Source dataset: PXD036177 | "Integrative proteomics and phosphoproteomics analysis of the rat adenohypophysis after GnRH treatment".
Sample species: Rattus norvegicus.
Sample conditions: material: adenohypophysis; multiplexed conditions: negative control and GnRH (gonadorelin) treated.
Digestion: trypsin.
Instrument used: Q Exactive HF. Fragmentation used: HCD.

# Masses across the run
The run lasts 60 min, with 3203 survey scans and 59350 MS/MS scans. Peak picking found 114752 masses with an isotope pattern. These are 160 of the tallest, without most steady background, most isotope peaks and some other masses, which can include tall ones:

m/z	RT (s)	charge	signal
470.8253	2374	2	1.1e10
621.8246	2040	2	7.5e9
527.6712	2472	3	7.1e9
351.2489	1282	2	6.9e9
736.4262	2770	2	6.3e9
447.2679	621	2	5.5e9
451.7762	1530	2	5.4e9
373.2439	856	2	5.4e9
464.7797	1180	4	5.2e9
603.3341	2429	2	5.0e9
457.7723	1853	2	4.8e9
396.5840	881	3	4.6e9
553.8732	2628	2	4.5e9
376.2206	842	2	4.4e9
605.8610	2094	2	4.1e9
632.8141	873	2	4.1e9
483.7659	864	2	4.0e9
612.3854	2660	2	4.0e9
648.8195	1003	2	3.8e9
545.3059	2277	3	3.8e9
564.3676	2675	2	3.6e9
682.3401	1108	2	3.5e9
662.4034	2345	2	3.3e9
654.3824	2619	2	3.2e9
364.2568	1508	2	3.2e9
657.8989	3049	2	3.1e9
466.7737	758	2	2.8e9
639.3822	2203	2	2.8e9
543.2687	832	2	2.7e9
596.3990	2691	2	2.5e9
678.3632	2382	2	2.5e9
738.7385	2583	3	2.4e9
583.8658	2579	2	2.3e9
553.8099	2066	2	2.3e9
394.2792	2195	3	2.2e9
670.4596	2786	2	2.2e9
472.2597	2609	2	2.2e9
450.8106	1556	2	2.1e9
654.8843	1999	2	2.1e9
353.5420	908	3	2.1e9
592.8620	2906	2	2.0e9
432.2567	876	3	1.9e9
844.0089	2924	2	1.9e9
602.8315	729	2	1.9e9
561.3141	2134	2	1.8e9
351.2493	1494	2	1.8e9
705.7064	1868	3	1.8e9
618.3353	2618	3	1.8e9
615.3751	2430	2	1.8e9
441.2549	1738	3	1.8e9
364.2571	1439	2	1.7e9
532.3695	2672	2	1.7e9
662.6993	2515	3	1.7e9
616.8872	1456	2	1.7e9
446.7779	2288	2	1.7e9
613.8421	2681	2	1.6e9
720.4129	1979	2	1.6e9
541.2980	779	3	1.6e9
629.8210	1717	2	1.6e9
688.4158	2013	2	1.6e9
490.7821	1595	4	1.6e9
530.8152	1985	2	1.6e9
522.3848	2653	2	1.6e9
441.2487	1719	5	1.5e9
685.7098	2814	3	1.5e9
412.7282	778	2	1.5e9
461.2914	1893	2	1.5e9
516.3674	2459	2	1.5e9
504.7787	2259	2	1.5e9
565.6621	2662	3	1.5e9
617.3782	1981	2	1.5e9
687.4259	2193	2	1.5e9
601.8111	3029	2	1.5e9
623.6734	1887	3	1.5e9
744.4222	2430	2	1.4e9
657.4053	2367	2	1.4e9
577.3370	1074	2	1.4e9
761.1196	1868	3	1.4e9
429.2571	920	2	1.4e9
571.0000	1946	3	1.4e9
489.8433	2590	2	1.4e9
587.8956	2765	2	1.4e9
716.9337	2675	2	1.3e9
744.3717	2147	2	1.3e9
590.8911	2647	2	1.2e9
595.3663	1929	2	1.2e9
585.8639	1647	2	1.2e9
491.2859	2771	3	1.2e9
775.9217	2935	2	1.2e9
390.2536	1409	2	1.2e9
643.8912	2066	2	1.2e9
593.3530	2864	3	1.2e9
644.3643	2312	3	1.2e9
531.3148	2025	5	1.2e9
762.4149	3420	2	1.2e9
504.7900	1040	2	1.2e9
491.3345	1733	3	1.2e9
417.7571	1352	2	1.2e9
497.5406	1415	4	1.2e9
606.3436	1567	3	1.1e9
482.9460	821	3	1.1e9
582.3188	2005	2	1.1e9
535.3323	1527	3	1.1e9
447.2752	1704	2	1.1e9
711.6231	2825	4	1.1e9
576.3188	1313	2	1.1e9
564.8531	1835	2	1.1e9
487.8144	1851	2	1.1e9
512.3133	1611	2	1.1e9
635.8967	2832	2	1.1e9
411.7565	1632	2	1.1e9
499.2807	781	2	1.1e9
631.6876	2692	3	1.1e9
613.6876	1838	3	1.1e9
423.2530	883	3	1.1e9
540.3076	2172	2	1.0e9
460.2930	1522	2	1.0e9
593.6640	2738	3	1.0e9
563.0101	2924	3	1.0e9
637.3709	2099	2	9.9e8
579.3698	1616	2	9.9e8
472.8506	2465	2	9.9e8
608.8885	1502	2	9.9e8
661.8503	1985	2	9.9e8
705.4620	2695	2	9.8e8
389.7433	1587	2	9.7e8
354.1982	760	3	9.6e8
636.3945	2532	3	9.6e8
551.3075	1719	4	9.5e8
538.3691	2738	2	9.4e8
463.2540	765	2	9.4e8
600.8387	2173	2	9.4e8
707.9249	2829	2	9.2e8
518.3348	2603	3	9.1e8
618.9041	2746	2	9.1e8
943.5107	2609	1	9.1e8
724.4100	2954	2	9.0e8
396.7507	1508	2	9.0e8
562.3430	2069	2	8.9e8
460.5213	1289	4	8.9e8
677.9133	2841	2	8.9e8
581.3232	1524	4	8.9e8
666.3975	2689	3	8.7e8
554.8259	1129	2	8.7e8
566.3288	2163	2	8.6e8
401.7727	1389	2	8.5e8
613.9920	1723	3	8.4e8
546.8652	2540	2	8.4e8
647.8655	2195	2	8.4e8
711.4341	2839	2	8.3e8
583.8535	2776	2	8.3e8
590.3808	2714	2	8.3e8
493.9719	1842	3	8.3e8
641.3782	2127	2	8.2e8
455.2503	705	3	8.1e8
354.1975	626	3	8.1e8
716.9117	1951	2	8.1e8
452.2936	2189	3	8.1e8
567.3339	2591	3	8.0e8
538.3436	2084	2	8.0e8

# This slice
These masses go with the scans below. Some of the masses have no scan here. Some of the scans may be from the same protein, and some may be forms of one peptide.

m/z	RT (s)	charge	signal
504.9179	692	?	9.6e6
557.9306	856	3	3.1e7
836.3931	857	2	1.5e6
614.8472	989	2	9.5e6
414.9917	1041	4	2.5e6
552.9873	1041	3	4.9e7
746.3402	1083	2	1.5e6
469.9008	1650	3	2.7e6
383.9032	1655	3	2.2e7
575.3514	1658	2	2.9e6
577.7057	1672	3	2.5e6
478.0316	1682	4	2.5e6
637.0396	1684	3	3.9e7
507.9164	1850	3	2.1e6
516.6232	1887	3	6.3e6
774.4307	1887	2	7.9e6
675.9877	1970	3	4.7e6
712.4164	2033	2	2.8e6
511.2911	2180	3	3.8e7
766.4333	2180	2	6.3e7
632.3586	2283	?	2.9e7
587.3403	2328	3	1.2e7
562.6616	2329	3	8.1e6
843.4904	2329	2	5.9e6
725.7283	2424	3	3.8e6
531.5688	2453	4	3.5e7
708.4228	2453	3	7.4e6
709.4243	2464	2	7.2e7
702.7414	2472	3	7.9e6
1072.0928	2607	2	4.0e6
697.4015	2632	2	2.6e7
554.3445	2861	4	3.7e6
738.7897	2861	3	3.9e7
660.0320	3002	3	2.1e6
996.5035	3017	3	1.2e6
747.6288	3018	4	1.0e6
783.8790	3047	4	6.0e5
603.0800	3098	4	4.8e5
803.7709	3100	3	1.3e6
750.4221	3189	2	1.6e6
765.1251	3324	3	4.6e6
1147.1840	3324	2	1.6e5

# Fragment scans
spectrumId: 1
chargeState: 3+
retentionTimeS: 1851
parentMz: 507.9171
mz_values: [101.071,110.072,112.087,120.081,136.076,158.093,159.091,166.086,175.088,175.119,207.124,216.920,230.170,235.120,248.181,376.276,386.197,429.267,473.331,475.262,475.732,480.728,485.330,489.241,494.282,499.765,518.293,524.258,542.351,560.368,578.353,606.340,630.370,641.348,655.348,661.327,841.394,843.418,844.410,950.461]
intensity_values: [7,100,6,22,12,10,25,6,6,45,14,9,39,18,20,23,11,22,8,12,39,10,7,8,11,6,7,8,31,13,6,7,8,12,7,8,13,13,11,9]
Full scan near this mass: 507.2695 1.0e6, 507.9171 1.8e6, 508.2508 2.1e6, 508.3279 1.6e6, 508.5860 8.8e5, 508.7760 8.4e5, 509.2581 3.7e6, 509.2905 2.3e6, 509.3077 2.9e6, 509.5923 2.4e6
Fragment assignments:
- 166.086: y1 +F
- 494.282: b2 +(tmt)-YT
- 641.348: b3 +F
- 950.461: b6 +HGD
- 475.732: b6++
- 524.258: b7++ +P
- 110.072: immonium H
- 120.081: immonium F
- 136.076: immonium Y
- 230.170: whole tag
First choice: (tmt)-YTFHGDPHATF
Confidence: probable
Other candidates: none found

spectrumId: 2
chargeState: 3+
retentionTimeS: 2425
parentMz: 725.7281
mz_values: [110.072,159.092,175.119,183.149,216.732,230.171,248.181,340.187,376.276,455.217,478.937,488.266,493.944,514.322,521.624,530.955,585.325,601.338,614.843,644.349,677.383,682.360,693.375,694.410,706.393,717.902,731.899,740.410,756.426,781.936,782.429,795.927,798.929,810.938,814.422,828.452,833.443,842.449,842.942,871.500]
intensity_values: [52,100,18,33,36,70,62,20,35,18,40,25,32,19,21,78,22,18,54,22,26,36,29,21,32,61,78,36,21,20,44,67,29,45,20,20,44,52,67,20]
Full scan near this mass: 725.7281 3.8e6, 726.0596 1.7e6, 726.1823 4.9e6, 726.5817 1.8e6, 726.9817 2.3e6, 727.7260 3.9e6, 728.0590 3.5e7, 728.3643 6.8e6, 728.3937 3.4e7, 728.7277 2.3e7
Fragment assignments:
- 585.325: y5
- 614.843: b5++
- 731.899: b7++ +PH
- 795.927: b8++ +Q
- 340.187: internal PIE
- 110.072: immonium H
- 159.092: immonium W
- 230.171: whole tag
First choice: (tmt)-K(tmt)YPYW(diox)PHQPIENL
Confidence: unlikely
Other candidates: none found

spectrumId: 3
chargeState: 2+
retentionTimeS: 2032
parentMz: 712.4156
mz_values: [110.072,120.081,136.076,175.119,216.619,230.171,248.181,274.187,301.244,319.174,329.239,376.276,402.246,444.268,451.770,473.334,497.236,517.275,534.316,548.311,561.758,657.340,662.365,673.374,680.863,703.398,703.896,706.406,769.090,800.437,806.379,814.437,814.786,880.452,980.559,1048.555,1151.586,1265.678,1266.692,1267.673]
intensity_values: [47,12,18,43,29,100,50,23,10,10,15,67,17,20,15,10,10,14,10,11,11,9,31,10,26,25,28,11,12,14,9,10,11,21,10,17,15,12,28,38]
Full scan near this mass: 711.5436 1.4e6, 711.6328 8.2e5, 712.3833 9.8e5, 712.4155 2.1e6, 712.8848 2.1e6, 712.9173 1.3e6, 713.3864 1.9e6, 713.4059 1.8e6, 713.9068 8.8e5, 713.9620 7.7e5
Fragment assignments:
- 376.276: y1 +K(tmt)
- 980.559: y6
- 329.239: b1 +(tmt)-V
- 444.268: b2 +D
- 706.406: b4 +YV
- 1048.555: b7 +QVD
- 301.244: a1
- 703.896: prec-NH3++
- 136.076: immonium Y
- 230.171: whole tag
First choice: (tmt)-VDYVQVDK(tmt)
Confidence: confident
Other candidates: none found

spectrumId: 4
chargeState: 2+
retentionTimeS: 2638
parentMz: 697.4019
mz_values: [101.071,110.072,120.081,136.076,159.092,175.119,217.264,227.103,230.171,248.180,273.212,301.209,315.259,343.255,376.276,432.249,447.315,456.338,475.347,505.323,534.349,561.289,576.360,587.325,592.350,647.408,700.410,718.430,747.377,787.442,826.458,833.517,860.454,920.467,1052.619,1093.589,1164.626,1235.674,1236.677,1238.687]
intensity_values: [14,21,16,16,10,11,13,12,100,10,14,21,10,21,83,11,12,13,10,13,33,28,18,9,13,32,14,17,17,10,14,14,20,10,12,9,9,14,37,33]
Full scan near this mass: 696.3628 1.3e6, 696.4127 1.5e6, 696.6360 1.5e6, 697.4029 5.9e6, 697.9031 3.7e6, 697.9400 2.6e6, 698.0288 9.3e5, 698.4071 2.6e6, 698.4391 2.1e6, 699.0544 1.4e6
Fragment assignments:
- 376.276: y1 +K(tmt)
- 447.315: y2 +A
- 534.349: y3 +S
- 833.517: y5 +WI
- 1093.589: y7 +ME
- 301.209: b1 +(tmt)-A
- 432.249: b2 +M
- 561.289: b3 +E
- 747.377: b4 +W
- 860.454: b5 +I
- 273.212: a1
- 159.092: immonium W
- 230.171: whole tag
First choice: (tmt)-AMEWISAK(tmt)
Confidence: confident
Other candidates: none found

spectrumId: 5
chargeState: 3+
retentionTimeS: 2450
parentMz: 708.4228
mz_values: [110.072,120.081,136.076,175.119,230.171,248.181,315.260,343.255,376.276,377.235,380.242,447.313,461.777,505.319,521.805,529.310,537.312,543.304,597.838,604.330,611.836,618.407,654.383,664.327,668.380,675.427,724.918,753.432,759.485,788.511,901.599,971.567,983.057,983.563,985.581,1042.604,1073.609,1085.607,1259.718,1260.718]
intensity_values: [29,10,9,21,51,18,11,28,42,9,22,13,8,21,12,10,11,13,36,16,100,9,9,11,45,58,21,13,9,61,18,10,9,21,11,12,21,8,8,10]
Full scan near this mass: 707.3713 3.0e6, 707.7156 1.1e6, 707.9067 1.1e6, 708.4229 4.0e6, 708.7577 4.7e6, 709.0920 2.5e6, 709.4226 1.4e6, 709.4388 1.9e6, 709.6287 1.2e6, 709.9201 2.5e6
Fragment assignments:
- 376.276: y1 +K(tmt)
- 505.319: y2 +E
- 618.407: y3 +I
- 675.427: y4 +G
- 788.511: y5 +L
- 901.599: y6 +I
- 759.485: b3 +(tmt)-GK(tmt)D
- 380.242: b3++
- 461.777: b4++ +Y
- 1085.607: b5 +Y
- 543.304: b5++
- 611.836: b6++ +H
- 668.380: b7++ +I
- 724.918: b8++ +L
- 753.432: b9++ +G
- 110.072: immonium H
- 136.076: immonium Y
- 230.171: whole tag
First choice: (tmt)-GK(tmt)DYYHILGIEK(tmt)
Confidence: confident
Other candidates: none found

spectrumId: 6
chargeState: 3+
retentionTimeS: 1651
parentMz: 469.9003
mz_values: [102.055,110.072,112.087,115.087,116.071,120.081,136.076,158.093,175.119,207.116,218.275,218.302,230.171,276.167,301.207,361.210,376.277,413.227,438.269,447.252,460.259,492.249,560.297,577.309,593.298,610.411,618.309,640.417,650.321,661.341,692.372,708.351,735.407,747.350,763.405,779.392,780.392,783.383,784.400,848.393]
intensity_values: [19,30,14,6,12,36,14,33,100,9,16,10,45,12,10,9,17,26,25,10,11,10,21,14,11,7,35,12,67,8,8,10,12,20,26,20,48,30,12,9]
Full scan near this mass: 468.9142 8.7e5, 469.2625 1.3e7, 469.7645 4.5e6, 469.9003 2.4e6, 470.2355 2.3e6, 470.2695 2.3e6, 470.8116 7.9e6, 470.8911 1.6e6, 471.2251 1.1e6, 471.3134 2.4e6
Fragment assignments:
- 175.119: y1 +R
- 276.167: y2 +T
- 413.227: y3 +H
- 207.116: y3++
- 560.297: y4 +F
- 661.341: y5 +T
- 618.309: b3 +(tmt)-SWN(deam)
- 747.350: b4 +E
- 848.393: b5 +T
- 158.093: y1-NH3
- 102.055: immonium E
- 110.072: immonium H
- 112.087: immonium R-NH3
- 120.081: immonium F
- 230.171: whole tag
First choice: (tmt)-SWN(deam)ETFHTR
Confidence: confident
Other candidates: none found

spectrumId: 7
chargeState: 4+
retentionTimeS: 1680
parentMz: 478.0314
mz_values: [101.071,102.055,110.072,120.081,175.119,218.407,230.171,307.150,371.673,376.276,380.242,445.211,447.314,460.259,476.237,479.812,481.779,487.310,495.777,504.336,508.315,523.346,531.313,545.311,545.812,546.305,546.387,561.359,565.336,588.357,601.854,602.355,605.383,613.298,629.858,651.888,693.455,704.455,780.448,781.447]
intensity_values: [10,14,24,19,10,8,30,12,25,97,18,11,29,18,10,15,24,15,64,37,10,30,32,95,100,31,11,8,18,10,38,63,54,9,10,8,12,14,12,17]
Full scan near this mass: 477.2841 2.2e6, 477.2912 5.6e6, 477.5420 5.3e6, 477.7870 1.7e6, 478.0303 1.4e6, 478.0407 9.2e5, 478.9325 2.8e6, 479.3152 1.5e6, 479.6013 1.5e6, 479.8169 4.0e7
Fragment assignments:
- 376.276: y1 +K(tmt)
- 523.346: y2 +F
- 780.448: y4 +EQ
- 508.315: b5++
- 565.336: b6++ +N
- 629.858: b7++ +E
- 101.071: immonium Q
- 102.055: immonium E
- 120.081: immonium F
- 230.171: whole tag
First choice: (tmt)-LK(tmt)EEGNEQFK(tmt)
Confidence: confident
Other candidates: none found

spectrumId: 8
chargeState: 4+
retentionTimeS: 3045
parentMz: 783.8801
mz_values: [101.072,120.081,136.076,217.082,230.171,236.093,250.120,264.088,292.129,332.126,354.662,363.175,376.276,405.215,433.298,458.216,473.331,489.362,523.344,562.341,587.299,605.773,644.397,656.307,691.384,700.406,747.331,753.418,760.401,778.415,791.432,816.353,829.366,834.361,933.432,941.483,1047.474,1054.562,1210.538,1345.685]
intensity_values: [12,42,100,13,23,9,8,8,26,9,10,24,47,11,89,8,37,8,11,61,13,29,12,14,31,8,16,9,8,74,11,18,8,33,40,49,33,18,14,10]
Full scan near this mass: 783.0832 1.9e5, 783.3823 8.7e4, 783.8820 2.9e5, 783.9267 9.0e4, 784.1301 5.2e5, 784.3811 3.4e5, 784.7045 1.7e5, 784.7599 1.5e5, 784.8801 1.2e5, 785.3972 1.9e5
Fragment assignments:
- 376.276: y1 +K(tmt)
- 433.298: y2 +G
- 562.341: y3 +E
- 691.384: y4 +E
- 778.415: y5 +S
- 941.483: y6 +Y
- 1054.562: y7 +L
- 1345.685: y9 +YQ
- 587.299: b3 +(tmt)-NEN
- 747.331: b4 +C(cam)
- 834.361: b5 +S
- 933.432: b6 +V
- 1047.474: b7 +N
- 1210.538: b8 +Y
- 760.401: y5-H2O
- 816.353: b5-H2O
- 217.082: internal TD
- 292.129: internal YQ
- 405.215: internal IYQ
- 101.072: immonium Q
- 120.081: immonium F
- 136.076: immonium Y
- 230.171: whole tag
First choice: (tmt)-NENC(cam)SVNYTTDFIYQLYSEEGK(tmt)
Confidence: confident
Other candidates: none found

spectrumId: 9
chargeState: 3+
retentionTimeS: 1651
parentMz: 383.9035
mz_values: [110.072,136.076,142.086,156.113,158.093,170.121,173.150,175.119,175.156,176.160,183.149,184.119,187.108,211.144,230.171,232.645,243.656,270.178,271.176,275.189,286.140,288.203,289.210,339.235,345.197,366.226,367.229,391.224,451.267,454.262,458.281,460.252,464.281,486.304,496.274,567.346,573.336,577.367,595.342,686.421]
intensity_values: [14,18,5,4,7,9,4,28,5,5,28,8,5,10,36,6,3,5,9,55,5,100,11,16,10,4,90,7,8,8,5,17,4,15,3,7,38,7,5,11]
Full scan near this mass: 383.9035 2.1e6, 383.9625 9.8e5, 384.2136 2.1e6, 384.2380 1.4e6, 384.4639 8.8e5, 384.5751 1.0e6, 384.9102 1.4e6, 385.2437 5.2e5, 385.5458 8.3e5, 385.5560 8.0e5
Fragment assignments:
- 175.119: y1 +R
- 288.203: y2 +L
- 460.252: y4 +GD
- 573.336: y5 +L
- 686.421: y6 +L
- 367.229: b1 +(tmt)-H
- 184.119: b1++
- 464.281: b2 +P
- 232.645: b2++
- 577.367: b3 +L
- 158.093: y1-NH3
- 271.176: y2-NH3
- 339.235: a1
- 183.149: internal PL-CO
- 211.144: internal PL
- 286.140: internal LGD
- 496.274: internal PLLGD
- 110.072: immonium H
- 230.171: whole tag
First choice: (tmt)-HPLLGDLR
Confidence: probable
Other candidates: (tmt)-HPLIGDIR, unlikely
The sequence fits with Ile and with Leu.

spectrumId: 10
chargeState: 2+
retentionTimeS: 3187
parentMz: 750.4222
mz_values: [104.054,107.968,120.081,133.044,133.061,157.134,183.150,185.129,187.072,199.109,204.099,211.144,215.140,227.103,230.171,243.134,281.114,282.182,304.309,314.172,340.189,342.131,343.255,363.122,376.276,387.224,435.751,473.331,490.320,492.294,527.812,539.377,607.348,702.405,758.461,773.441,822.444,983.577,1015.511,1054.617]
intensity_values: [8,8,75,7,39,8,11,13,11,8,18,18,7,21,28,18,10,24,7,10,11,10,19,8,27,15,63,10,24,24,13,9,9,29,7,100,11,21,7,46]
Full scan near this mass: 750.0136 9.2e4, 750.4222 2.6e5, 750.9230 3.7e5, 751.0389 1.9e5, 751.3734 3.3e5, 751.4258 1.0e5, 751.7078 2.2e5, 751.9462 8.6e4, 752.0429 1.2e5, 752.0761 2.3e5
Fragment assignments:
- 133.061: y1 +N
- 204.099: y2 +A
- 343.255: b1 +(tmt)-L
- 490.320: b2 +F
- 702.405: b4 +PD
- 773.441: b5 +A
- 983.577: b7 +PL
- 1054.617: b8 +A
- 187.072: y2-NH3
- 157.134: internal LA-CO
- 183.150: internal PL-CO
- 185.129: internal LA
- 211.144: internal PL
- 215.140: internal LE-CO
- 243.134: internal LE
- 282.182: internal APL
- 314.172: internal ALE
- 120.081: immonium F
- 230.171: whole tag
First choice: (tmt)-LFPDAPLALEAN
Confidence: confident
Other candidates: none found

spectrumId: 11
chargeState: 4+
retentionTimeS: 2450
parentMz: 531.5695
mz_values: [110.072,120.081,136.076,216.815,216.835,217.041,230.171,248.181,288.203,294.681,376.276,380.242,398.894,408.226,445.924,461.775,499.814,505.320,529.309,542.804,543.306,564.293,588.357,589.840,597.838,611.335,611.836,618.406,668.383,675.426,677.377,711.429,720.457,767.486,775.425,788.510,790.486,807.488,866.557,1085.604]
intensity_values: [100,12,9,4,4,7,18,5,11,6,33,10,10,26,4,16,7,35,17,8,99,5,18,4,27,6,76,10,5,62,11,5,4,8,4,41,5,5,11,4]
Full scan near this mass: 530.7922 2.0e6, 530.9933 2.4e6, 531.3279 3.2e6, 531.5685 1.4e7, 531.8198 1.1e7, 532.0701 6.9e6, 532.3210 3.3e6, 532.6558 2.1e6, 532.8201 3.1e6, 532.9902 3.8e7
Same neutral mass as scan 5, in a different charge state and at about the same time. The peaks in common include that scan's b5++, b6++, b7++, y1, y2, y3, y4 and y5.
Fragment assignments:
- 376.276: y1 +K(tmt)
- 505.320: y2 +E
- 618.406: y3 +I
- 675.426: y4 +G
- 788.510: y5 +L
- 380.242: b3++ +(tmt)-GK(tmt)D
- 461.775: b4++ +Y
- 1085.604: b5 +Y
- 543.306: b5++
- 611.836: b6++ +H
- 408.226: b6+++
- 668.383: b7++ +I
- 445.924: b7+++
- 110.072: immonium H
- 136.076: immonium Y
- 230.171: whole tag
First choice: (tmt)-GK(tmt)DYYHILGIEK(tmt)
Confidence: confident
Other candidates: none found

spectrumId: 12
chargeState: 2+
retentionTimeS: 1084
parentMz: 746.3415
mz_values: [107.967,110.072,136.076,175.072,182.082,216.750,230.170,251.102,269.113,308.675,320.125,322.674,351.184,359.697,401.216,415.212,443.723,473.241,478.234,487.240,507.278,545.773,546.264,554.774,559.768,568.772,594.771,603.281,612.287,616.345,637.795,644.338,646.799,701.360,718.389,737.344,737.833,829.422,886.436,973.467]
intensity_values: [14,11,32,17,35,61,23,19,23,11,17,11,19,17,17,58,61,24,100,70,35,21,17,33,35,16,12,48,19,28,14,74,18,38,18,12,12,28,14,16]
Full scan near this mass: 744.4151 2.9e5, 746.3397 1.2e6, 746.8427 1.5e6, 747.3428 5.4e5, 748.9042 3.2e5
Fragment assignments:
- 182.082: y1 +Y
- 269.113: y2 +S
- 507.278: b3 +(tmt)-GYG
- 644.338: b4 +H
- 701.360: b5 +G
- 829.422: b6 +Q
- 415.212: b6++
- 886.436: b7 +G
- 443.723: b7++
- 973.467: b8 +S
- 487.240: b8++
- 568.772: b9++ +Y
- 612.287: b10++ +S
- 251.102: y2-H2O
- 478.234: b8-H2O++
- 559.768: b9-H2O++
- 603.281: b10-H2O++
- 646.799: b11-H2O++
- 616.345: a4
- 737.833: prec-NH3++
- 175.072: internal SS
- 110.072: immonium H
- 136.076: immonium Y
- 230.170: whole tag
First choice: (tmt)-GYGHGQGSYSSY
Confidence: confident
Other candidates: none found

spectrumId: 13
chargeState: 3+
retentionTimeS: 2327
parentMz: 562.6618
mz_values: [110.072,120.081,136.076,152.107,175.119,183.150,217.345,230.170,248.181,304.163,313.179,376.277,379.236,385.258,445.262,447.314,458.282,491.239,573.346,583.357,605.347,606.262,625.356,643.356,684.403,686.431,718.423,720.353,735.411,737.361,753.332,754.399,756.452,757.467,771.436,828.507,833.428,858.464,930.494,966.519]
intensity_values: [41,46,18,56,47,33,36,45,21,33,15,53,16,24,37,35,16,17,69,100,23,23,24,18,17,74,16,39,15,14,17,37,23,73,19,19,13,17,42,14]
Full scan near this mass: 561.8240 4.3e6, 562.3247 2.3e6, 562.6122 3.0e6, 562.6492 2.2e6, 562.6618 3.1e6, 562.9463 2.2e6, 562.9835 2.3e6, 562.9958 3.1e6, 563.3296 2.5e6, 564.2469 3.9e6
Fragment assignments:
- 175.119: y1 +R
- 385.258: y3 +PI
- 583.357: y5 +PT
- 684.403: y6 +T
- 771.436: y7 +S
- 858.464: y8 +S
- 573.346: b3 +(tmt)-IET
- 686.431: b4 +I
- 757.467: b5 +A
- 828.507: b6 +A
- 230.170: whole tag
First choice: (tmt)-IETIAASSTPTPIR
Confidence: confident
Other candidates: none found

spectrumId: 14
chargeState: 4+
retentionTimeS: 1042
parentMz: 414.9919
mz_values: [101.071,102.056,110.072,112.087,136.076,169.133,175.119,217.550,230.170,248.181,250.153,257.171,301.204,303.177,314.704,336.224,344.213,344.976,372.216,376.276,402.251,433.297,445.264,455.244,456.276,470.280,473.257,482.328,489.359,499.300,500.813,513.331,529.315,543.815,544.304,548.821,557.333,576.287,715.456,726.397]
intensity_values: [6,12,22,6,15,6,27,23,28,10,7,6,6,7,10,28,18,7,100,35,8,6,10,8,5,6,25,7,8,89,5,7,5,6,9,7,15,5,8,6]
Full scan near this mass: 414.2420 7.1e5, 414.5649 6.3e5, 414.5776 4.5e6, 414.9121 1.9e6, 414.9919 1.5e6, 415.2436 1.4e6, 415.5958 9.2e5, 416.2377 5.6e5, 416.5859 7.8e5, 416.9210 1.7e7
Fragment assignments:
- 376.276: y1 +K(tmt)
- 489.359: y2 +L
- 715.456: y4 +PE
- 557.333: y7++ +NQR
- 344.213: b2 +(tmt)-GG
- 473.257: b3 +E
- 548.821: y7-NH3++
- 455.244: b3-H2O
- 576.287: b9-NH3++
- 445.264: a3
- 101.071: immonium Q
- 102.056: immonium E
- 112.087: immonium R-NH3
- 230.170: whole tag
First choice: (tmt)-GGEANQRPELK(tmt)
Confidence: confident
Other candidates: none found

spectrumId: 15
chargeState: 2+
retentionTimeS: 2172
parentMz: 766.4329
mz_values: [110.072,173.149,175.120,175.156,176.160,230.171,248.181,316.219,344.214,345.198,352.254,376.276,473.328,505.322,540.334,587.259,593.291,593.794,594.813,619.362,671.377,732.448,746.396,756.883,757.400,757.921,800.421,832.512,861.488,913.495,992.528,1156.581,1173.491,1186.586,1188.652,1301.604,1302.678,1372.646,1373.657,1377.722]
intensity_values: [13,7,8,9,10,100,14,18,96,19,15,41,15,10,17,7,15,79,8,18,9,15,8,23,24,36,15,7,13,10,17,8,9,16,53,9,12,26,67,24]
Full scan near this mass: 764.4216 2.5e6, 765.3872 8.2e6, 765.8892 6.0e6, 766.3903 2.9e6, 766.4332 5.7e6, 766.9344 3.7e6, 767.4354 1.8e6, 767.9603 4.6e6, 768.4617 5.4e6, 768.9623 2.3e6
Fragment assignments:
- 376.276: y1 +K(tmt)
- 505.322: y2 +E
- 619.362: y3 +N
- 732.448: y4 +L
- 861.488: y5 +E
- 992.528: y6 +M
- 1188.652: y8 +PV
- 344.214: b1 +(tmt)-N
- 540.334: b3 +PV
- 671.377: b4 +M
- 800.421: b5 +E
- 913.495: b6 +L
- 1156.581: b8 +NE
- 316.219: a1
- 757.921: prec-NH3++
- 230.171: whole tag
First choice: (tmt)-NPVMELNEK(tmt)
Confidence: confident
Other candidates: none found

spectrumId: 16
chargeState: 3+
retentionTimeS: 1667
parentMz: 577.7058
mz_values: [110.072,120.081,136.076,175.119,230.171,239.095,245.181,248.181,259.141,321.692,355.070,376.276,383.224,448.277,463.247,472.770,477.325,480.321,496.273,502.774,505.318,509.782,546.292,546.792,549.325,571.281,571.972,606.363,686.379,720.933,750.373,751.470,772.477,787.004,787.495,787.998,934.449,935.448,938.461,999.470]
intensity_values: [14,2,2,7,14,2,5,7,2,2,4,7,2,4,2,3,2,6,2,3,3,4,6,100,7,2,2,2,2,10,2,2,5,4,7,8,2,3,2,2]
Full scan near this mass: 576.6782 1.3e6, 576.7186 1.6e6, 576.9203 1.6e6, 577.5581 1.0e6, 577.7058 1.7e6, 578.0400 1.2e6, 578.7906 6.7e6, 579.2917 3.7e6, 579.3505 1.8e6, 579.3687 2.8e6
Fragment assignments:
- 376.276: y1 +K(tmt)
- 505.318: y2 +E
- 772.477: y5 +PVA
- 480.321: b5++
- 230.171: whole tag
First choice: (tmt)-TSLAK(tmt)PVAEK(tmt)
Confidence: probable
Other candidates: none found

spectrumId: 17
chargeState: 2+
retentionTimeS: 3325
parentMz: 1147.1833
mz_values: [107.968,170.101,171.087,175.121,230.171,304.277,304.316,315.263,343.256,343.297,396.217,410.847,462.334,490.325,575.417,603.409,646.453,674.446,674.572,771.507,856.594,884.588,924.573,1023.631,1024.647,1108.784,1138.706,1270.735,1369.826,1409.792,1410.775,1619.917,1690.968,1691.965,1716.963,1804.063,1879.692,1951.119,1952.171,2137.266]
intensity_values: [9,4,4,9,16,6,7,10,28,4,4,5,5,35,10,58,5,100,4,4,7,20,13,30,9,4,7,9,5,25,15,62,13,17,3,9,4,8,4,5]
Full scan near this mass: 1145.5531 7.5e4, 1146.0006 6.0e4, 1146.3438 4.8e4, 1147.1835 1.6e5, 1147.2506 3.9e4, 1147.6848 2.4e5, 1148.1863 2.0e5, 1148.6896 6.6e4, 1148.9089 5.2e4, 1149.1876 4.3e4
Fragment assignments:
- 175.121: y1 +R
- 924.573: y8
- 1023.631: y9 +V
- 1409.792: y13
- 1619.917: y15 +PL
- 1690.968: y16 +A
- 1804.063: y17 +L
- 1951.119: y18 +F
- 343.256: b1 +(tmt)-L
- 490.325: b2 +F
- 603.409: b3 +L
- 674.446: b4 +A
- 771.507: b5 +P
- 884.588: b6 +L
- 1270.735: b10
- 1369.826: b11 +V
- 315.263: a1
- 462.334: a2
- 575.417: a3
- 646.453: a4
- 856.594: a6
- 230.171: whole tag
- 1691.965: y16 isotope
First choice: (tmt)-LFLAPLPSSDVPLGQQLLR
Confidence: confident
Other candidates: none found

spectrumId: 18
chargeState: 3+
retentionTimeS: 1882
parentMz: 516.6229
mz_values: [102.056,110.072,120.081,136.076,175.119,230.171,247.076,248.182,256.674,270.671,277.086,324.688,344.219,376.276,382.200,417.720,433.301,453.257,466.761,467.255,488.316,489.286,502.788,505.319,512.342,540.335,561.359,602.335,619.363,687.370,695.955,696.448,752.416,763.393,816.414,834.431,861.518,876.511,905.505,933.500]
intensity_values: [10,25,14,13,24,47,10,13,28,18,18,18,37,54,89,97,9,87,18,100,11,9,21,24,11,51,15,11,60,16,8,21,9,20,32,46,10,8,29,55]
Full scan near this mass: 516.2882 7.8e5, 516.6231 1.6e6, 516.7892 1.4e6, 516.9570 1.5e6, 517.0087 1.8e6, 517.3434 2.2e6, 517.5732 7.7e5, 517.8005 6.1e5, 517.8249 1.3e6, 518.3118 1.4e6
Relative to scan 15, this peptide measures about 16.00 Da heavier. Shared peaks include that scan's b3, y1, y2 and y3. Shifted by that mass: scan 15's b4 to 687.370, b5 to 816.414.
Fragment assignments:
- 376.276: y1 +K(tmt)
- 505.319: y2 +E
- 619.363: y3 +N
- 540.335: b3 +(tmt)-NPV
- 687.370: b4 +M(ox)
- 816.414: b5 +E
- 602.335: y3-NH3
- 752.416: b5-CH4SO
- 512.342: a3
- 102.056: immonium E
- 230.171: whole tag
First choice: (tmt)-NPVM(ox)ELNEK(tmt)
Confidence: confident
Other candidates: none found

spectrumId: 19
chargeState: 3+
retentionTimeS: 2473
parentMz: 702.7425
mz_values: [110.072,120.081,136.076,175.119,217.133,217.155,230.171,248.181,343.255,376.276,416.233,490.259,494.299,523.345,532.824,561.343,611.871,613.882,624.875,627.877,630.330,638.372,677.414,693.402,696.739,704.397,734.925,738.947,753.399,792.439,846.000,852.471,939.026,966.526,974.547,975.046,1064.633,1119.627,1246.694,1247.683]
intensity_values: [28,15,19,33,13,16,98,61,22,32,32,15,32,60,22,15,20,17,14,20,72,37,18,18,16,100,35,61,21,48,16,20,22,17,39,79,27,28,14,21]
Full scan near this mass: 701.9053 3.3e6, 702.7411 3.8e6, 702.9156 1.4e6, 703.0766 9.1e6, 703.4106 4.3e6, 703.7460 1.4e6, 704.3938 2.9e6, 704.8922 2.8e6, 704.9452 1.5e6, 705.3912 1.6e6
Fragment assignments:
- 376.276: y1 +K(tmt)
- 523.345: y2 +F
- 638.372: y3 +D
- 753.399: y4 +D
- 852.471: y5 +V
- 1119.627: y8 +PGL
- 738.947: y9++ +K(tmt)
- 846.000: y11++ +VD
- 416.233: b2 +(tmt)-AN(deam)
- 630.330: b4 +VD
- 494.299: b5++ +K(tmt)
- 627.877: b8++ +PGL
- 677.414: b9++ +V
- 734.925: b10++ +D
- 792.439: b11++ +D
- 696.739: prec-H2O+++
- 120.081: immonium F
- 230.171: whole tag
First choice: (tmt)-AN(deam)VDK(tmt)PGLVDDFK(tmt)
Confidence: confident
Other candidates: none found

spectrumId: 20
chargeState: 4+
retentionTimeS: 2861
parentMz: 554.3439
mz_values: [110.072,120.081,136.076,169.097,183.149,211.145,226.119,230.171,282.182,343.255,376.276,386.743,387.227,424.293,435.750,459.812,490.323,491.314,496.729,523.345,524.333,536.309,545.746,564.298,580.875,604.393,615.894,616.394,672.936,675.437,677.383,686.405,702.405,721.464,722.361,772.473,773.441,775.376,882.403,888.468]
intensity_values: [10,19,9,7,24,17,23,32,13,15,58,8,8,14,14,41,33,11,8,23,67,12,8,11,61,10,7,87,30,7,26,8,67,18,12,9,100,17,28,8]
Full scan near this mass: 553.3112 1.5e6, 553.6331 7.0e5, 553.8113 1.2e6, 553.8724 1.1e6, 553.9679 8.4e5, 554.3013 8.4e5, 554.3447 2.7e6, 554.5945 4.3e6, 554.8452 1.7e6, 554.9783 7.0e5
Relative to scan 10, this peptide measures about 714.52 Da heavier. The peaks in common include that scan's b1, b2, b4 and b5.
Fragment assignments:
- 376.276: y1 +K(tmt)
- 424.293: y3++ +NK(tmt)
- 459.812: y4++ +A
- 524.333: y5++ +E
- 580.875: y6++ +L
- 616.394: y7++ +A
- 672.936: y8++ +L
- 721.464: y9++ +P
- 343.255: b1 +(tmt)-L
- 490.323: b2 +F
- 702.405: b4 +PD
- 773.441: b5 +A
- 169.097: internal AP
- 183.149: internal PL-CO
- 211.145: internal PL
- 282.182: internal APL
- 120.081: immonium F
- 230.171: whole tag
First choice: (tmt)-LFPDAPLALEANK(tmt)K(tmt)
Confidence: confident
Other candidates: none found

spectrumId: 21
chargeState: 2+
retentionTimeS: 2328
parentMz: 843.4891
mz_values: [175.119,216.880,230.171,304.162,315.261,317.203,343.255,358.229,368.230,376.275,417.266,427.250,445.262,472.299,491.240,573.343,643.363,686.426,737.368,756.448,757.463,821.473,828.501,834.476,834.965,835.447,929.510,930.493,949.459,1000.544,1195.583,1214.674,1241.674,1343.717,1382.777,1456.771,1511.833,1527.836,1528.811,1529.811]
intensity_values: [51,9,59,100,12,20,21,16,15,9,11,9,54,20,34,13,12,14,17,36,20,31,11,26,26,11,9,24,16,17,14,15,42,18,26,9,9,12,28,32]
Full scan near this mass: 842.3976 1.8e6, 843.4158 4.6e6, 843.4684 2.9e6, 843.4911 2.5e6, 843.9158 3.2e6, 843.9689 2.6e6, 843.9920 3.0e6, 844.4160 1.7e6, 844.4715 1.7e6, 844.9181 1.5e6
Same neutral mass as scan 13, at another charge and at about the same time. Shared peaks include scan 13's b3, b4, b5, b6 and y1.
Fragment assignments:
- 175.119: y1 +R
- 929.510: y9
- 1000.544: y10 +A
- 1214.674: y12 +TI
- 1343.717: y13 +E
- 343.255: b1 +(tmt)-I
- 472.299: b2 +E
- 573.343: b3 +T
- 686.426: b4 +I
- 757.463: b5 +A
- 828.501: b6 +A
- 1511.833: b13
- 368.230: y3-NH3
- 315.261: a1
- 834.476: prec-H2O++
- 834.965: prec-NH3++
- 230.171: whole tag
First choice: (tmt)-IETIAASSTPTPIR
Confidence: confident
Other candidates: none found

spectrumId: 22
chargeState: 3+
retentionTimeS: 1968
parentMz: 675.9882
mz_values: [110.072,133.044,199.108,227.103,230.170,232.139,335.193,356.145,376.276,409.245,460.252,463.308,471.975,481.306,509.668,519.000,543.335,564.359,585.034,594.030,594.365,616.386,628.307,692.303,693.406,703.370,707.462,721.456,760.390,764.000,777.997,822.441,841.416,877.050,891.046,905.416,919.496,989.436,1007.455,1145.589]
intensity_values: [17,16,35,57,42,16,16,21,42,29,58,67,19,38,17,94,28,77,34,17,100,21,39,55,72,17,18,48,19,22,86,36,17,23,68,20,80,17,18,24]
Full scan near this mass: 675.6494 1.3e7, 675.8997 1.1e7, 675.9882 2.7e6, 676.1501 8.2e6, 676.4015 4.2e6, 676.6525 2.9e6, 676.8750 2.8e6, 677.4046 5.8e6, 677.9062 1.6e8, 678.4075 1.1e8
Fragment assignments:
- 232.139: y2 +GR
- 692.303: y6
- 905.416: y8 +NV
- 543.335: b3 +(tmt)-EAL
- 703.370: b4 +C(cam)
- 760.390: b5 +G
- 1007.455: b7 +C(cam)S
- 628.307: y6-CH4SO
- 841.416: y8-CH4SO
- 989.436: b7-H2O
- 133.044: immonium C(cam)
- 230.170: whole tag
First choice: (tmt)-EALC(cam)GC(cam)SINVPTM(ox)DGR with an M+1 precursor
Confidence: likely
Other candidates: (tmt)-EALC(cam)GC(cam)SINVP(ox)TMDGR with an M+1 precursor, unlikely
Positional isomers that this scan does not fully resolve.

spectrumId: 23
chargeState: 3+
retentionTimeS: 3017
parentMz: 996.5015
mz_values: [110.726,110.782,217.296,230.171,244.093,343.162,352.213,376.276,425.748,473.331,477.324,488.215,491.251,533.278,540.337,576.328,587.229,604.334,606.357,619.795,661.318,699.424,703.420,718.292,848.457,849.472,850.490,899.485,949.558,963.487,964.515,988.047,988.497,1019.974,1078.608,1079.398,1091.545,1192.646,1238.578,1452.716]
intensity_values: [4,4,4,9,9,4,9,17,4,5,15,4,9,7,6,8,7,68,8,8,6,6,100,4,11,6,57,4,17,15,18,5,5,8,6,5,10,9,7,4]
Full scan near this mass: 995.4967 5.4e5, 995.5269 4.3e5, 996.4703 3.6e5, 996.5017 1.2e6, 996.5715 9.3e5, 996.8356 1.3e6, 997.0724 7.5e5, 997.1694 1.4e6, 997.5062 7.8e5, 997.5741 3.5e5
Fragment assignments:
- 376.276: y1 +K(tmt)
- 477.324: y2 +T
- 703.420: y4 +PE
- 352.213: y4++
- 850.490: y5 +F
- 425.748: y5++
- 949.558: y6 +V
- 1078.608: y7 +E
- 1192.646: y8 +N
- 491.251: b2 +(tmt)-NM(ox)
- 604.334: b3 +I
- 848.457: b5 +PF
- 963.487: b6 +D
- 1091.545: b7 +Q
- 1238.578: b8 +M(ox)
- 1452.716: b10 +TI
- 540.337: b3-CH4SO
- 899.485: b6-CH4SO
- 244.093: internal DQ
- 343.162: internal DLN
- 488.215: internal PFDQ
- 230.171: whole tag
First choice: (tmt)-NM(ox)IPFDQM(ox)TIDDLNEVFPETK(tmt)
Confidence: confident
Other candidates: none found

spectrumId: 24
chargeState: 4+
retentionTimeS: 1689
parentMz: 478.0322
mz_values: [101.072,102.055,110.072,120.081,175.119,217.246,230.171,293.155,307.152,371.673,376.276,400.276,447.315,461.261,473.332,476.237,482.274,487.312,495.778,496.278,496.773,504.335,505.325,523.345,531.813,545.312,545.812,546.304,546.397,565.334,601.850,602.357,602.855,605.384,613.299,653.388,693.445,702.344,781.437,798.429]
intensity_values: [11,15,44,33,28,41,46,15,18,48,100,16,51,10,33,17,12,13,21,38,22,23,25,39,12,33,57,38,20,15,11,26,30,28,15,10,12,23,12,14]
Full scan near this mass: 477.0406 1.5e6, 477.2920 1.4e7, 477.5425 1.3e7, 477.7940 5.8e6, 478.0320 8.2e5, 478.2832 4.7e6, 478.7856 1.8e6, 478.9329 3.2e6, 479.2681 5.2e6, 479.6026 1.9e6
The same precursor as scan 7 and at about the same time. Shared peaks include scan 7's b6++, y1 and y2.
Fragment assignments:
- 376.276: y1 +K(tmt)
- 523.345: y2 +F
- 565.334: b6++
- 101.072: immonium Q
- 102.055: immonium E
- 120.081: immonium F
- 230.171: whole tag
First choice: (tmt)-LK(tmt)EEGNEQFK(tmt)
Confidence: probable
Other candidates: none found

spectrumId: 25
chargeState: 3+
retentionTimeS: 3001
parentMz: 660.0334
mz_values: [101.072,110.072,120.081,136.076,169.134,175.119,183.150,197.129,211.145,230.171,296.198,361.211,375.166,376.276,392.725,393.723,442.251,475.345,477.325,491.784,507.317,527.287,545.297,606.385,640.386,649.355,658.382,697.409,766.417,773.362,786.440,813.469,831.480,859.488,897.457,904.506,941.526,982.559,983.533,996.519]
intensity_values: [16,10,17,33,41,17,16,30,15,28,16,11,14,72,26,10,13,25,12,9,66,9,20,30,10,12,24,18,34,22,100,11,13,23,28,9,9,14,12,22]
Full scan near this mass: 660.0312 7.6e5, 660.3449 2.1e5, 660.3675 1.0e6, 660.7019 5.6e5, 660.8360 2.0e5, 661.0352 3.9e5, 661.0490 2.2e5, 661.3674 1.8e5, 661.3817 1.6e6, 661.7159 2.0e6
Fragment assignments:
- 376.276: y1 +K(tmt)
- 507.317: y2 +M
- 606.385: y3 +V
- 766.417: y4 +C(cam)
- 897.457: y5 +M
- 996.519: y6 +V
- 361.211: b1 +(tmt)-M
- 545.297: b3 +PS
- 658.382: b4 +L
- 786.440: b5 +Q
- 982.559: b7 +PV
- 527.287: b3-H2O
- 169.134: internal PV-CO
- 197.129: internal PV
- 296.198: internal PVV
- 101.072: immonium Q
- 230.171: whole tag
First choice: (tmt)-MPSLQPVVMC(cam)VMK(tmt)
Confidence: confident
Other candidates: none found

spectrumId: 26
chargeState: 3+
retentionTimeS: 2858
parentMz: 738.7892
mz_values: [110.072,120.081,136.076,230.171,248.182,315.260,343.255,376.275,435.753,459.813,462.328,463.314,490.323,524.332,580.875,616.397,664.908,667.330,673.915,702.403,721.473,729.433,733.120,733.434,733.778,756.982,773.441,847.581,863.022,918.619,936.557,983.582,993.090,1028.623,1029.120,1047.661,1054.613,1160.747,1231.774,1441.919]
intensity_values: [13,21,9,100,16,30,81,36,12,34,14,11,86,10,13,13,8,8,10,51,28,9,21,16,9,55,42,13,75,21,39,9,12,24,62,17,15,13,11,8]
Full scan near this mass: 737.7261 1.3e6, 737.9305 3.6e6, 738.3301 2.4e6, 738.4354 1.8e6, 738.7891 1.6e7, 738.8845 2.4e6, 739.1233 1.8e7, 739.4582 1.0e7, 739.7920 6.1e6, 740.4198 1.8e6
The same neutral mass as scan 20, in a different charge state and at about the same time. The peaks in common include that scan's b4, b5, y1, y4++, y5++, y6++, y7++ and y9++.
Fragment assignments:
- 376.275: y1 +K(tmt)
- 847.581: y3 +NK(tmt)
- 918.619: y4 +A
- 459.813: y4++
- 1047.661: y5 +E
- 524.332: y5++
- 1160.747: y6 +L
- 580.875: y6++
- 1231.774: y7 +A
- 616.397: y7++
- 1441.919: y9 +PL
- 721.473: y9++
- 756.982: y10++ +A
- 863.022: y12++ +PD
- 936.557: y13++ +F
- 343.255: b1 +(tmt)-L
- 490.323: b2 +F
- 702.403: b4 +PD
- 773.441: b5 +A
- 983.582: b7 +PL
- 1054.613: b8 +A
- 315.260: a1
- 462.328: a2
- 733.120: prec-NH3+++
- 120.081: immonium F
- 230.171: whole tag
First choice: (tmt)-LFPDAPLALEANK(tmt)K(tmt)
Confidence: confident
Other candidates: none found

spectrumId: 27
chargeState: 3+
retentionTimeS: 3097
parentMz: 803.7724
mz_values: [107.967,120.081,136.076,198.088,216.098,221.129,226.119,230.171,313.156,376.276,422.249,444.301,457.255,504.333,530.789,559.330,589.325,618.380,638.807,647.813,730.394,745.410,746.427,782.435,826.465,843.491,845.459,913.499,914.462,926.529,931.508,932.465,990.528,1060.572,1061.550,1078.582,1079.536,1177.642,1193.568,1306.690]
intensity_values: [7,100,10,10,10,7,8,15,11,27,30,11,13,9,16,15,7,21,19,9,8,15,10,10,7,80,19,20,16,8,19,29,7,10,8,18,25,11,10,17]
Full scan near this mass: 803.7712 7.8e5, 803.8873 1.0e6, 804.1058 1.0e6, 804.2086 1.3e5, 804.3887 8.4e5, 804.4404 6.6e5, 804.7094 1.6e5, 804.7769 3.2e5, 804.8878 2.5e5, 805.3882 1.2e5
Fragment assignments:
- 376.276: y1 +K(tmt)
- 504.333: y2 +Q
- 618.380: y3 +N
- 843.491: y5 +PQ
- 422.249: y5++
- 990.528: y6 +M(ox)
- 444.301: b2 +(tmt)-TI
- 559.330: b3 +D
- 745.410: b4 +W
- 931.508: b6 +VS
- 1078.582: b7 +F
- 1177.642: b8 +V
- 1306.690: b9 +E
- 926.529: y6-CH4SO
- 826.465: b5-H2O
- 913.499: b6-H2O
- 1060.572: b7-H2O
- 782.435: prec-CH4SO+++
- 226.119: internal PQ
- 120.081: immonium F
- 230.171: whole tag
First choice: (tmt)-TIDWVSFVEIM(ox)PQNQK(tmt)
Confidence: confident
Other candidates: none found

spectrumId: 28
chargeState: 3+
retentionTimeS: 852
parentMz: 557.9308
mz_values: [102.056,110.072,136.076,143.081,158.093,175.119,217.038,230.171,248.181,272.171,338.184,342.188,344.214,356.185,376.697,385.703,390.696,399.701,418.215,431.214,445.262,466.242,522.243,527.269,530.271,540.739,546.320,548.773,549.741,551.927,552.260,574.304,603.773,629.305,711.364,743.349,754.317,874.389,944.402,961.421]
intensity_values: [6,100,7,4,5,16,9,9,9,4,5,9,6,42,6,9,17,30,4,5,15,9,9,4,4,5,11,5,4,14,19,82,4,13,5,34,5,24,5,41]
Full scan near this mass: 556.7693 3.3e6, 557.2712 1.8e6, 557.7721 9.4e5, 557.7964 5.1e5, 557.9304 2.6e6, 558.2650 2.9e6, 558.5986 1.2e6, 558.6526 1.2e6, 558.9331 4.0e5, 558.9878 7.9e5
Fragment assignments:
- 175.119: y1 +R
- 338.184: y2 +Y
- 466.242: y3 +Q
- 629.305: y4 +Y
- 743.349: y5 +N
- 874.389: y6 +M
- 961.421: y7 +S
- 549.741: y8++ +H
- 344.214: b1 +(tmt)-N
- 445.262: b2 +T
- 574.304: b3 +E
- 711.364: b4 +H
- 356.185: b4++
- 399.701: b5++ +S
- 522.243: b7++ +MN
- 603.773: b8++ +Y
- 158.093: y1-NH3
- 944.402: y7-NH3
- 540.739: y8-H2O++
- 390.696: b5-H2O++
- 551.927: prec-H2O+++
- 552.260: prec-NH3+++
- 102.056: immonium E
- 110.072: immonium H
- 136.076: immonium Y
- 230.171: whole tag
First choice: (tmt)-NTEHSMNYQYR
Confidence: confident
Other candidates: none found

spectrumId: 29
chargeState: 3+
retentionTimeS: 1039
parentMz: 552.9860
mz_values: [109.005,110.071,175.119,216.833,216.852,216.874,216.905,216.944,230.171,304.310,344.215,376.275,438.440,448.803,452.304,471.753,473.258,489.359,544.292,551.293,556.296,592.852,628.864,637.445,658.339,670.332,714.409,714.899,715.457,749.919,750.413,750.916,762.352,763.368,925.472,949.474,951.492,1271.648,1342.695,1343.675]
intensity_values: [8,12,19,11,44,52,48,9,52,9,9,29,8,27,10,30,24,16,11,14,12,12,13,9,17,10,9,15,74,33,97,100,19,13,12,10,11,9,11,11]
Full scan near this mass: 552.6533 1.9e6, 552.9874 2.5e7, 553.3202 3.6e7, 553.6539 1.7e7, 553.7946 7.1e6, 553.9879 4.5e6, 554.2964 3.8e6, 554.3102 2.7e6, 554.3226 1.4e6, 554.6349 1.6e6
The same neutral mass as scan 14, in a different charge state and at about the same time. The peaks in common include that scan's b2, b3, y1, y2 and y4.
Fragment assignments:
- 376.275: y1 +K(tmt)
- 489.359: y2 +L
- 715.457: y4 +PE
- 592.852: y8++
- 344.215: b2 +(tmt)-GG
- 473.258: b3 +E
- 544.292: b4 +A
- 658.339: b5 +N
- 471.753: b7++ +QR
- 925.472: b7-NH3
- 230.171: whole tag
First choice: (tmt)-GGEANQRPELK(tmt)
Confidence: confident
Other candidates: none found

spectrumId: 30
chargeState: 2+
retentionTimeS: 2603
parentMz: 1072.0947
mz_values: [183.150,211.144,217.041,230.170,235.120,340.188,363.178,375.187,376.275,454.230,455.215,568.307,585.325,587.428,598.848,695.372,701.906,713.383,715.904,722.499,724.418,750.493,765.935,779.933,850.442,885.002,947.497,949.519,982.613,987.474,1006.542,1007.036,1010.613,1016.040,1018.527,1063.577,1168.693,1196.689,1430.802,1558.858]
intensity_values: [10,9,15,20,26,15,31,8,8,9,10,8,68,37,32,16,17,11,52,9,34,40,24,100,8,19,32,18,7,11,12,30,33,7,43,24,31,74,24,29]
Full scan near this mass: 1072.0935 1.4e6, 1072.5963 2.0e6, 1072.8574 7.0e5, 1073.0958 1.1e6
Fragment assignments:
- 375.187: y3 +ENL
- 585.325: y5 +PI
- 713.383: y6 +Q
- 850.442: y7 +H
- 947.497: y8 +P
- 587.428: b1 +(tmt)-K(tmt)
- 750.493: b2 +Y
- 1010.613: b4 +PY
- 1196.689: b5 +W
- 1430.802: b7 +PH
- 715.904: b7++
- 1558.858: b8 +Q
- 779.933: b8++
- 885.002: b10++ +PI
- 949.519: b11++ +E
- 1006.542: b12++ +N
- 695.372: y6-H2O
- 722.499: a2
- 982.613: a4
- 1168.693: a5
- 1063.577: prec-NH3++
- 183.150: internal PI-CO
- 211.144: internal PI
- 235.120: internal PH
- 340.188: internal PIE
- 363.178: internal PHQ
- 454.230: internal PIEN
- 230.170: whole tag
First choice: (tmt)-K(tmt)YPYWPHQPIENL
Confidence: confident
Other candidates: none found

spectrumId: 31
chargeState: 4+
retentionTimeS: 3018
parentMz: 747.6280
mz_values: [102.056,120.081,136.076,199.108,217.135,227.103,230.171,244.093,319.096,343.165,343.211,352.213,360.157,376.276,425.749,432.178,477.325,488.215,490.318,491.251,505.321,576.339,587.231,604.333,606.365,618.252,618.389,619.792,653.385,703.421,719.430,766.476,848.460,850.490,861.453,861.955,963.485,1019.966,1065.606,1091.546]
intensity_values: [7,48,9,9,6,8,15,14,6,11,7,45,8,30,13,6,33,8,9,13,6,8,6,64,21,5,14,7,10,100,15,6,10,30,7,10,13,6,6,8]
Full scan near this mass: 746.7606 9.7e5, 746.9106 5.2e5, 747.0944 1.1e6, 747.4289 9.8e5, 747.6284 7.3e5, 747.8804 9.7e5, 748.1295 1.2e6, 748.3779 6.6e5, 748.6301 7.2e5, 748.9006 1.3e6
The same neutral mass as scan 23, at another charge and at about the same time. Recurring here: that scan's b6, b7, y1, y2, y4, y4++, y5 and y5++.
Fragment assignments:
- 376.276: y1 +K(tmt)
- 477.325: y2 +T
- 606.365: y3 +E
- 703.421: y4 +P
- 352.213: y4++
- 850.490: y5 +F
- 425.749: y5++
- 491.251: b2 +(tmt)-NM(ox)
- 604.333: b3 +I
- 848.460: b5 +PF
- 963.485: b6 +D
- 1091.546: b7 +Q
- 343.211: y4-H2O++
- 576.339: a3
- 199.108: internal PE-CO
- 227.103: internal PE
- 244.093: internal DQ
- 343.165: internal DLN
- 360.157: internal PFD
- 488.215: internal PFDQ
- 102.056: immonium E
- 120.081: immonium F
- 230.171: whole tag
First choice: (tmt)-NM(ox)IPFDQM(ox)TIDDLNEVFPETK(tmt)
Confidence: confident
Other candidates: none found

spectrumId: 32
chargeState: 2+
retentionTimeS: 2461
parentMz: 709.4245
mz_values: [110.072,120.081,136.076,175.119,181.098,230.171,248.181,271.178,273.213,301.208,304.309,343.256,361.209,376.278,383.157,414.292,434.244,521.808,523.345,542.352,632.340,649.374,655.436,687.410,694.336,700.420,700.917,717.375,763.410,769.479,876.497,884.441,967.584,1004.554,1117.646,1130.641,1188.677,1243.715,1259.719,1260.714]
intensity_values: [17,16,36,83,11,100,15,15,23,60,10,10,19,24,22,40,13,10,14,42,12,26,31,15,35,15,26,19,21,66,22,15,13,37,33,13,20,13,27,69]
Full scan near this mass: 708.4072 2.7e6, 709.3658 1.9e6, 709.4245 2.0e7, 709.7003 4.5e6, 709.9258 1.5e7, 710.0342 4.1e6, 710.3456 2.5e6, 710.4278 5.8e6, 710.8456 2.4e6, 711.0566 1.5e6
Fragment assignments:
- 175.119: y1 +R
- 649.374: y5
- 763.410: y6 +N
- 876.497: y7 +L
- 1004.554: y8 +Q
- 1117.646: y9 +I
- 301.208: b1 +(tmt)-A
- 414.292: b2 +I
- 542.352: b3 +Q
- 655.436: b4 +L
- 769.479: b5 +N
- 967.584: b7 +PT
- 1130.641: b8 +Y
- 1243.715: b9 +I
- 271.178: y2-NH3
- 434.244: y3-NH3
- 632.340: y5-NH3
- 273.213: a1
- 700.420: prec-H2O++
- 700.917: prec-NH3++
- 136.076: immonium Y
- 230.171: whole tag
First choice: (tmt)-AIQLNPTYIR
Confidence: confident
Other candidates: none found

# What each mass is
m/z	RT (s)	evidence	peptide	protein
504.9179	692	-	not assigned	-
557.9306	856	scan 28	(tmt)-NTEHSMNYQYR	Ilf3
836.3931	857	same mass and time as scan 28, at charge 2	(tmt)-NTEHSMNYQYR	Ilf3
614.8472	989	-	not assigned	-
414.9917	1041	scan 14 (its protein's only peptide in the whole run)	(tmt)-GGEANQRPELK(tmt)	Dag1 (rests on one peptide)
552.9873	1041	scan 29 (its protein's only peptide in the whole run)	(tmt)-GGEANQRPELK(tmt)	Dag1 (rests on one peptide)
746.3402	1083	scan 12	(tmt)-GYGHGQGSYSSY	Ilf3
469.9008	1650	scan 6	(tmt)-SWN(deam)ETFHTR	Atp5pd
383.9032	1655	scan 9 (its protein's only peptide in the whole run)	(tmt)-HPLLGDLR	Maged1 (rests on one peptide)
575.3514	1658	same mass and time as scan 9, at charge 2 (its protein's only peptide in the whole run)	(tmt)-HPLLGDLR	Maged1 (rests on one peptide)
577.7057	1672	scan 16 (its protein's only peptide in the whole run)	(tmt)-TSLAK(tmt)PVAEK(tmt)	Fam114a2 (rests on one peptide)
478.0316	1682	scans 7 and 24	(tmt)-LK(tmt)EEGNEQFK(tmt)	Ttc1
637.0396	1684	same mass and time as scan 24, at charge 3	(tmt)-LK(tmt)EEGNEQFK(tmt)	Ttc1
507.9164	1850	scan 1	(tmt)-YTFHGDPHATF	Dnajb4
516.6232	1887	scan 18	(tmt)-NPVM(ox)ELNEK(tmt)	Ilf3
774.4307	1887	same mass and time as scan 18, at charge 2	(tmt)-NPVM(ox)ELNEK(tmt)	Ilf3
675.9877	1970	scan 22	(tmt)-EALC(cam)GC(cam)SINVPTM(ox)DGR with an M+1 precursor (site uncertain)	Dnajb4
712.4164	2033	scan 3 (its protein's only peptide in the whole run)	(tmt)-VDYVQVDK(tmt)	Gab2 (rests on one peptide)
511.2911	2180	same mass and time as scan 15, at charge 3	(tmt)-NPVMELNEK(tmt)	Ilf3
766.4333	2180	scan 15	(tmt)-NPVMELNEK(tmt)	Ilf3
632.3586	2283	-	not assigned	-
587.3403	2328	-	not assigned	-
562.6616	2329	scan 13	(tmt)-IETIAASSTPTPIR	Agap3
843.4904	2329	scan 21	(tmt)-IETIAASSTPTPIR	Agap3
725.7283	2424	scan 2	(tmt)-K(tmt)YPYW(diox)PHQPIENL (only a guess)	Atp5pd, if the peptide is right
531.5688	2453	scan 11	(tmt)-GK(tmt)DYYHILGIEK(tmt)	Dnajb4
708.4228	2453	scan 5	(tmt)-GK(tmt)DYYHILGIEK(tmt)	Dnajb4
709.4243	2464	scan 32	(tmt)-AIQLNPTYIR	Ttc1
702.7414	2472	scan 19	(tmt)-AN(deam)VDK(tmt)PGLVDDFK(tmt)	Atp5pd
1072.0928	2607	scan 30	(tmt)-K(tmt)YPYWPHQPIENL	Atp5pd
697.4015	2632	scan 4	(tmt)-AMEWISAK(tmt)	Pfkp
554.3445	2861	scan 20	(tmt)-LFPDAPLALEANK(tmt)K(tmt)	Ilf3
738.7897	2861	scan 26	(tmt)-LFPDAPLALEANK(tmt)K(tmt)	Ilf3
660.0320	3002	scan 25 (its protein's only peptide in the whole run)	(tmt)-MPSLQPVVMC(cam)VMK(tmt)	Nelfb (rests on one peptide)
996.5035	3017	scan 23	(tmt)-NM(ox)IPFDQM(ox)TIDDLNEVFPETK(tmt)	Atp5pd
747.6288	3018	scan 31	(tmt)-NM(ox)IPFDQM(ox)TIDDLNEVFPETK(tmt)	Atp5pd
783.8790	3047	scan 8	(tmt)-NENC(cam)SVNYTTDFIYQLYSEEGK(tmt)	Pfkp
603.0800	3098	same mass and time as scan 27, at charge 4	(tmt)-TIDWVSFVEIM(ox)PQNQK(tmt)	Atp5pd
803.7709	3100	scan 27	(tmt)-TIDWVSFVEIM(ox)PQNQK(tmt)	Atp5pd
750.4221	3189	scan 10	(tmt)-LFPDAPLALEAN	Ilf3
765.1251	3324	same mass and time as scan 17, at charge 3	(tmt)-LFLAPLPSSDVPLGQQLLR	Agap3
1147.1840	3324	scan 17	(tmt)-LFLAPLPSSDVPLGQQLLR	Agap3

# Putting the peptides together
- Scans 1, 5, 11 and 22: 3 peptides of DnaJ (Hsp40) homolog, subfamily B, member 4 (Dnajb4, A0A9K3Y755). These scans cover residues 2-13, 88-98 and 260-275 of its 337 residues.
- Scans 4 and 8: 2 peptides of ATP-dependent 6-phosphofructokinase, platelet type (Pfkp, P47860). These scans cover residues 638-659 and 693-700 of its 788 residues.
- Scans 6, 19, 23, 27, 30 and 31: 5 peptides of ATP synthase peripheral stalk subunit d, mitochondrial (Atp5pd, P31399). These scans cover residues 10-25, 33-41, 59-71, 124-144 and 149-161 of its 161 residues. Scan 2 may belong here too.
- Scans 7, 24 and 32: 2 peptides of Tetratricopeptide repeat domain 1 (Ttc1, A0ABK0LFF9). These scans cover residues 119-128 and 181-190 of its 323 residues.
- Scans 10, 12, 15, 18, 20, 26 and 28: 5 peptides of Interleukin enhancer-binding factor 3 (Ilf3, Q9JIL3). These scans cover residues 527-535, 588-601, 777-788 and 887-897 of its 897 residues.
- Scans 13, 17 and 21: 2 peptides of Arf-GAP with GTPase, ANK repeat and PH domain-containing protein 3 (Agap3, A0A0G2K2D4). These scans cover residues 351-364 and 771-789 of its 909 residues.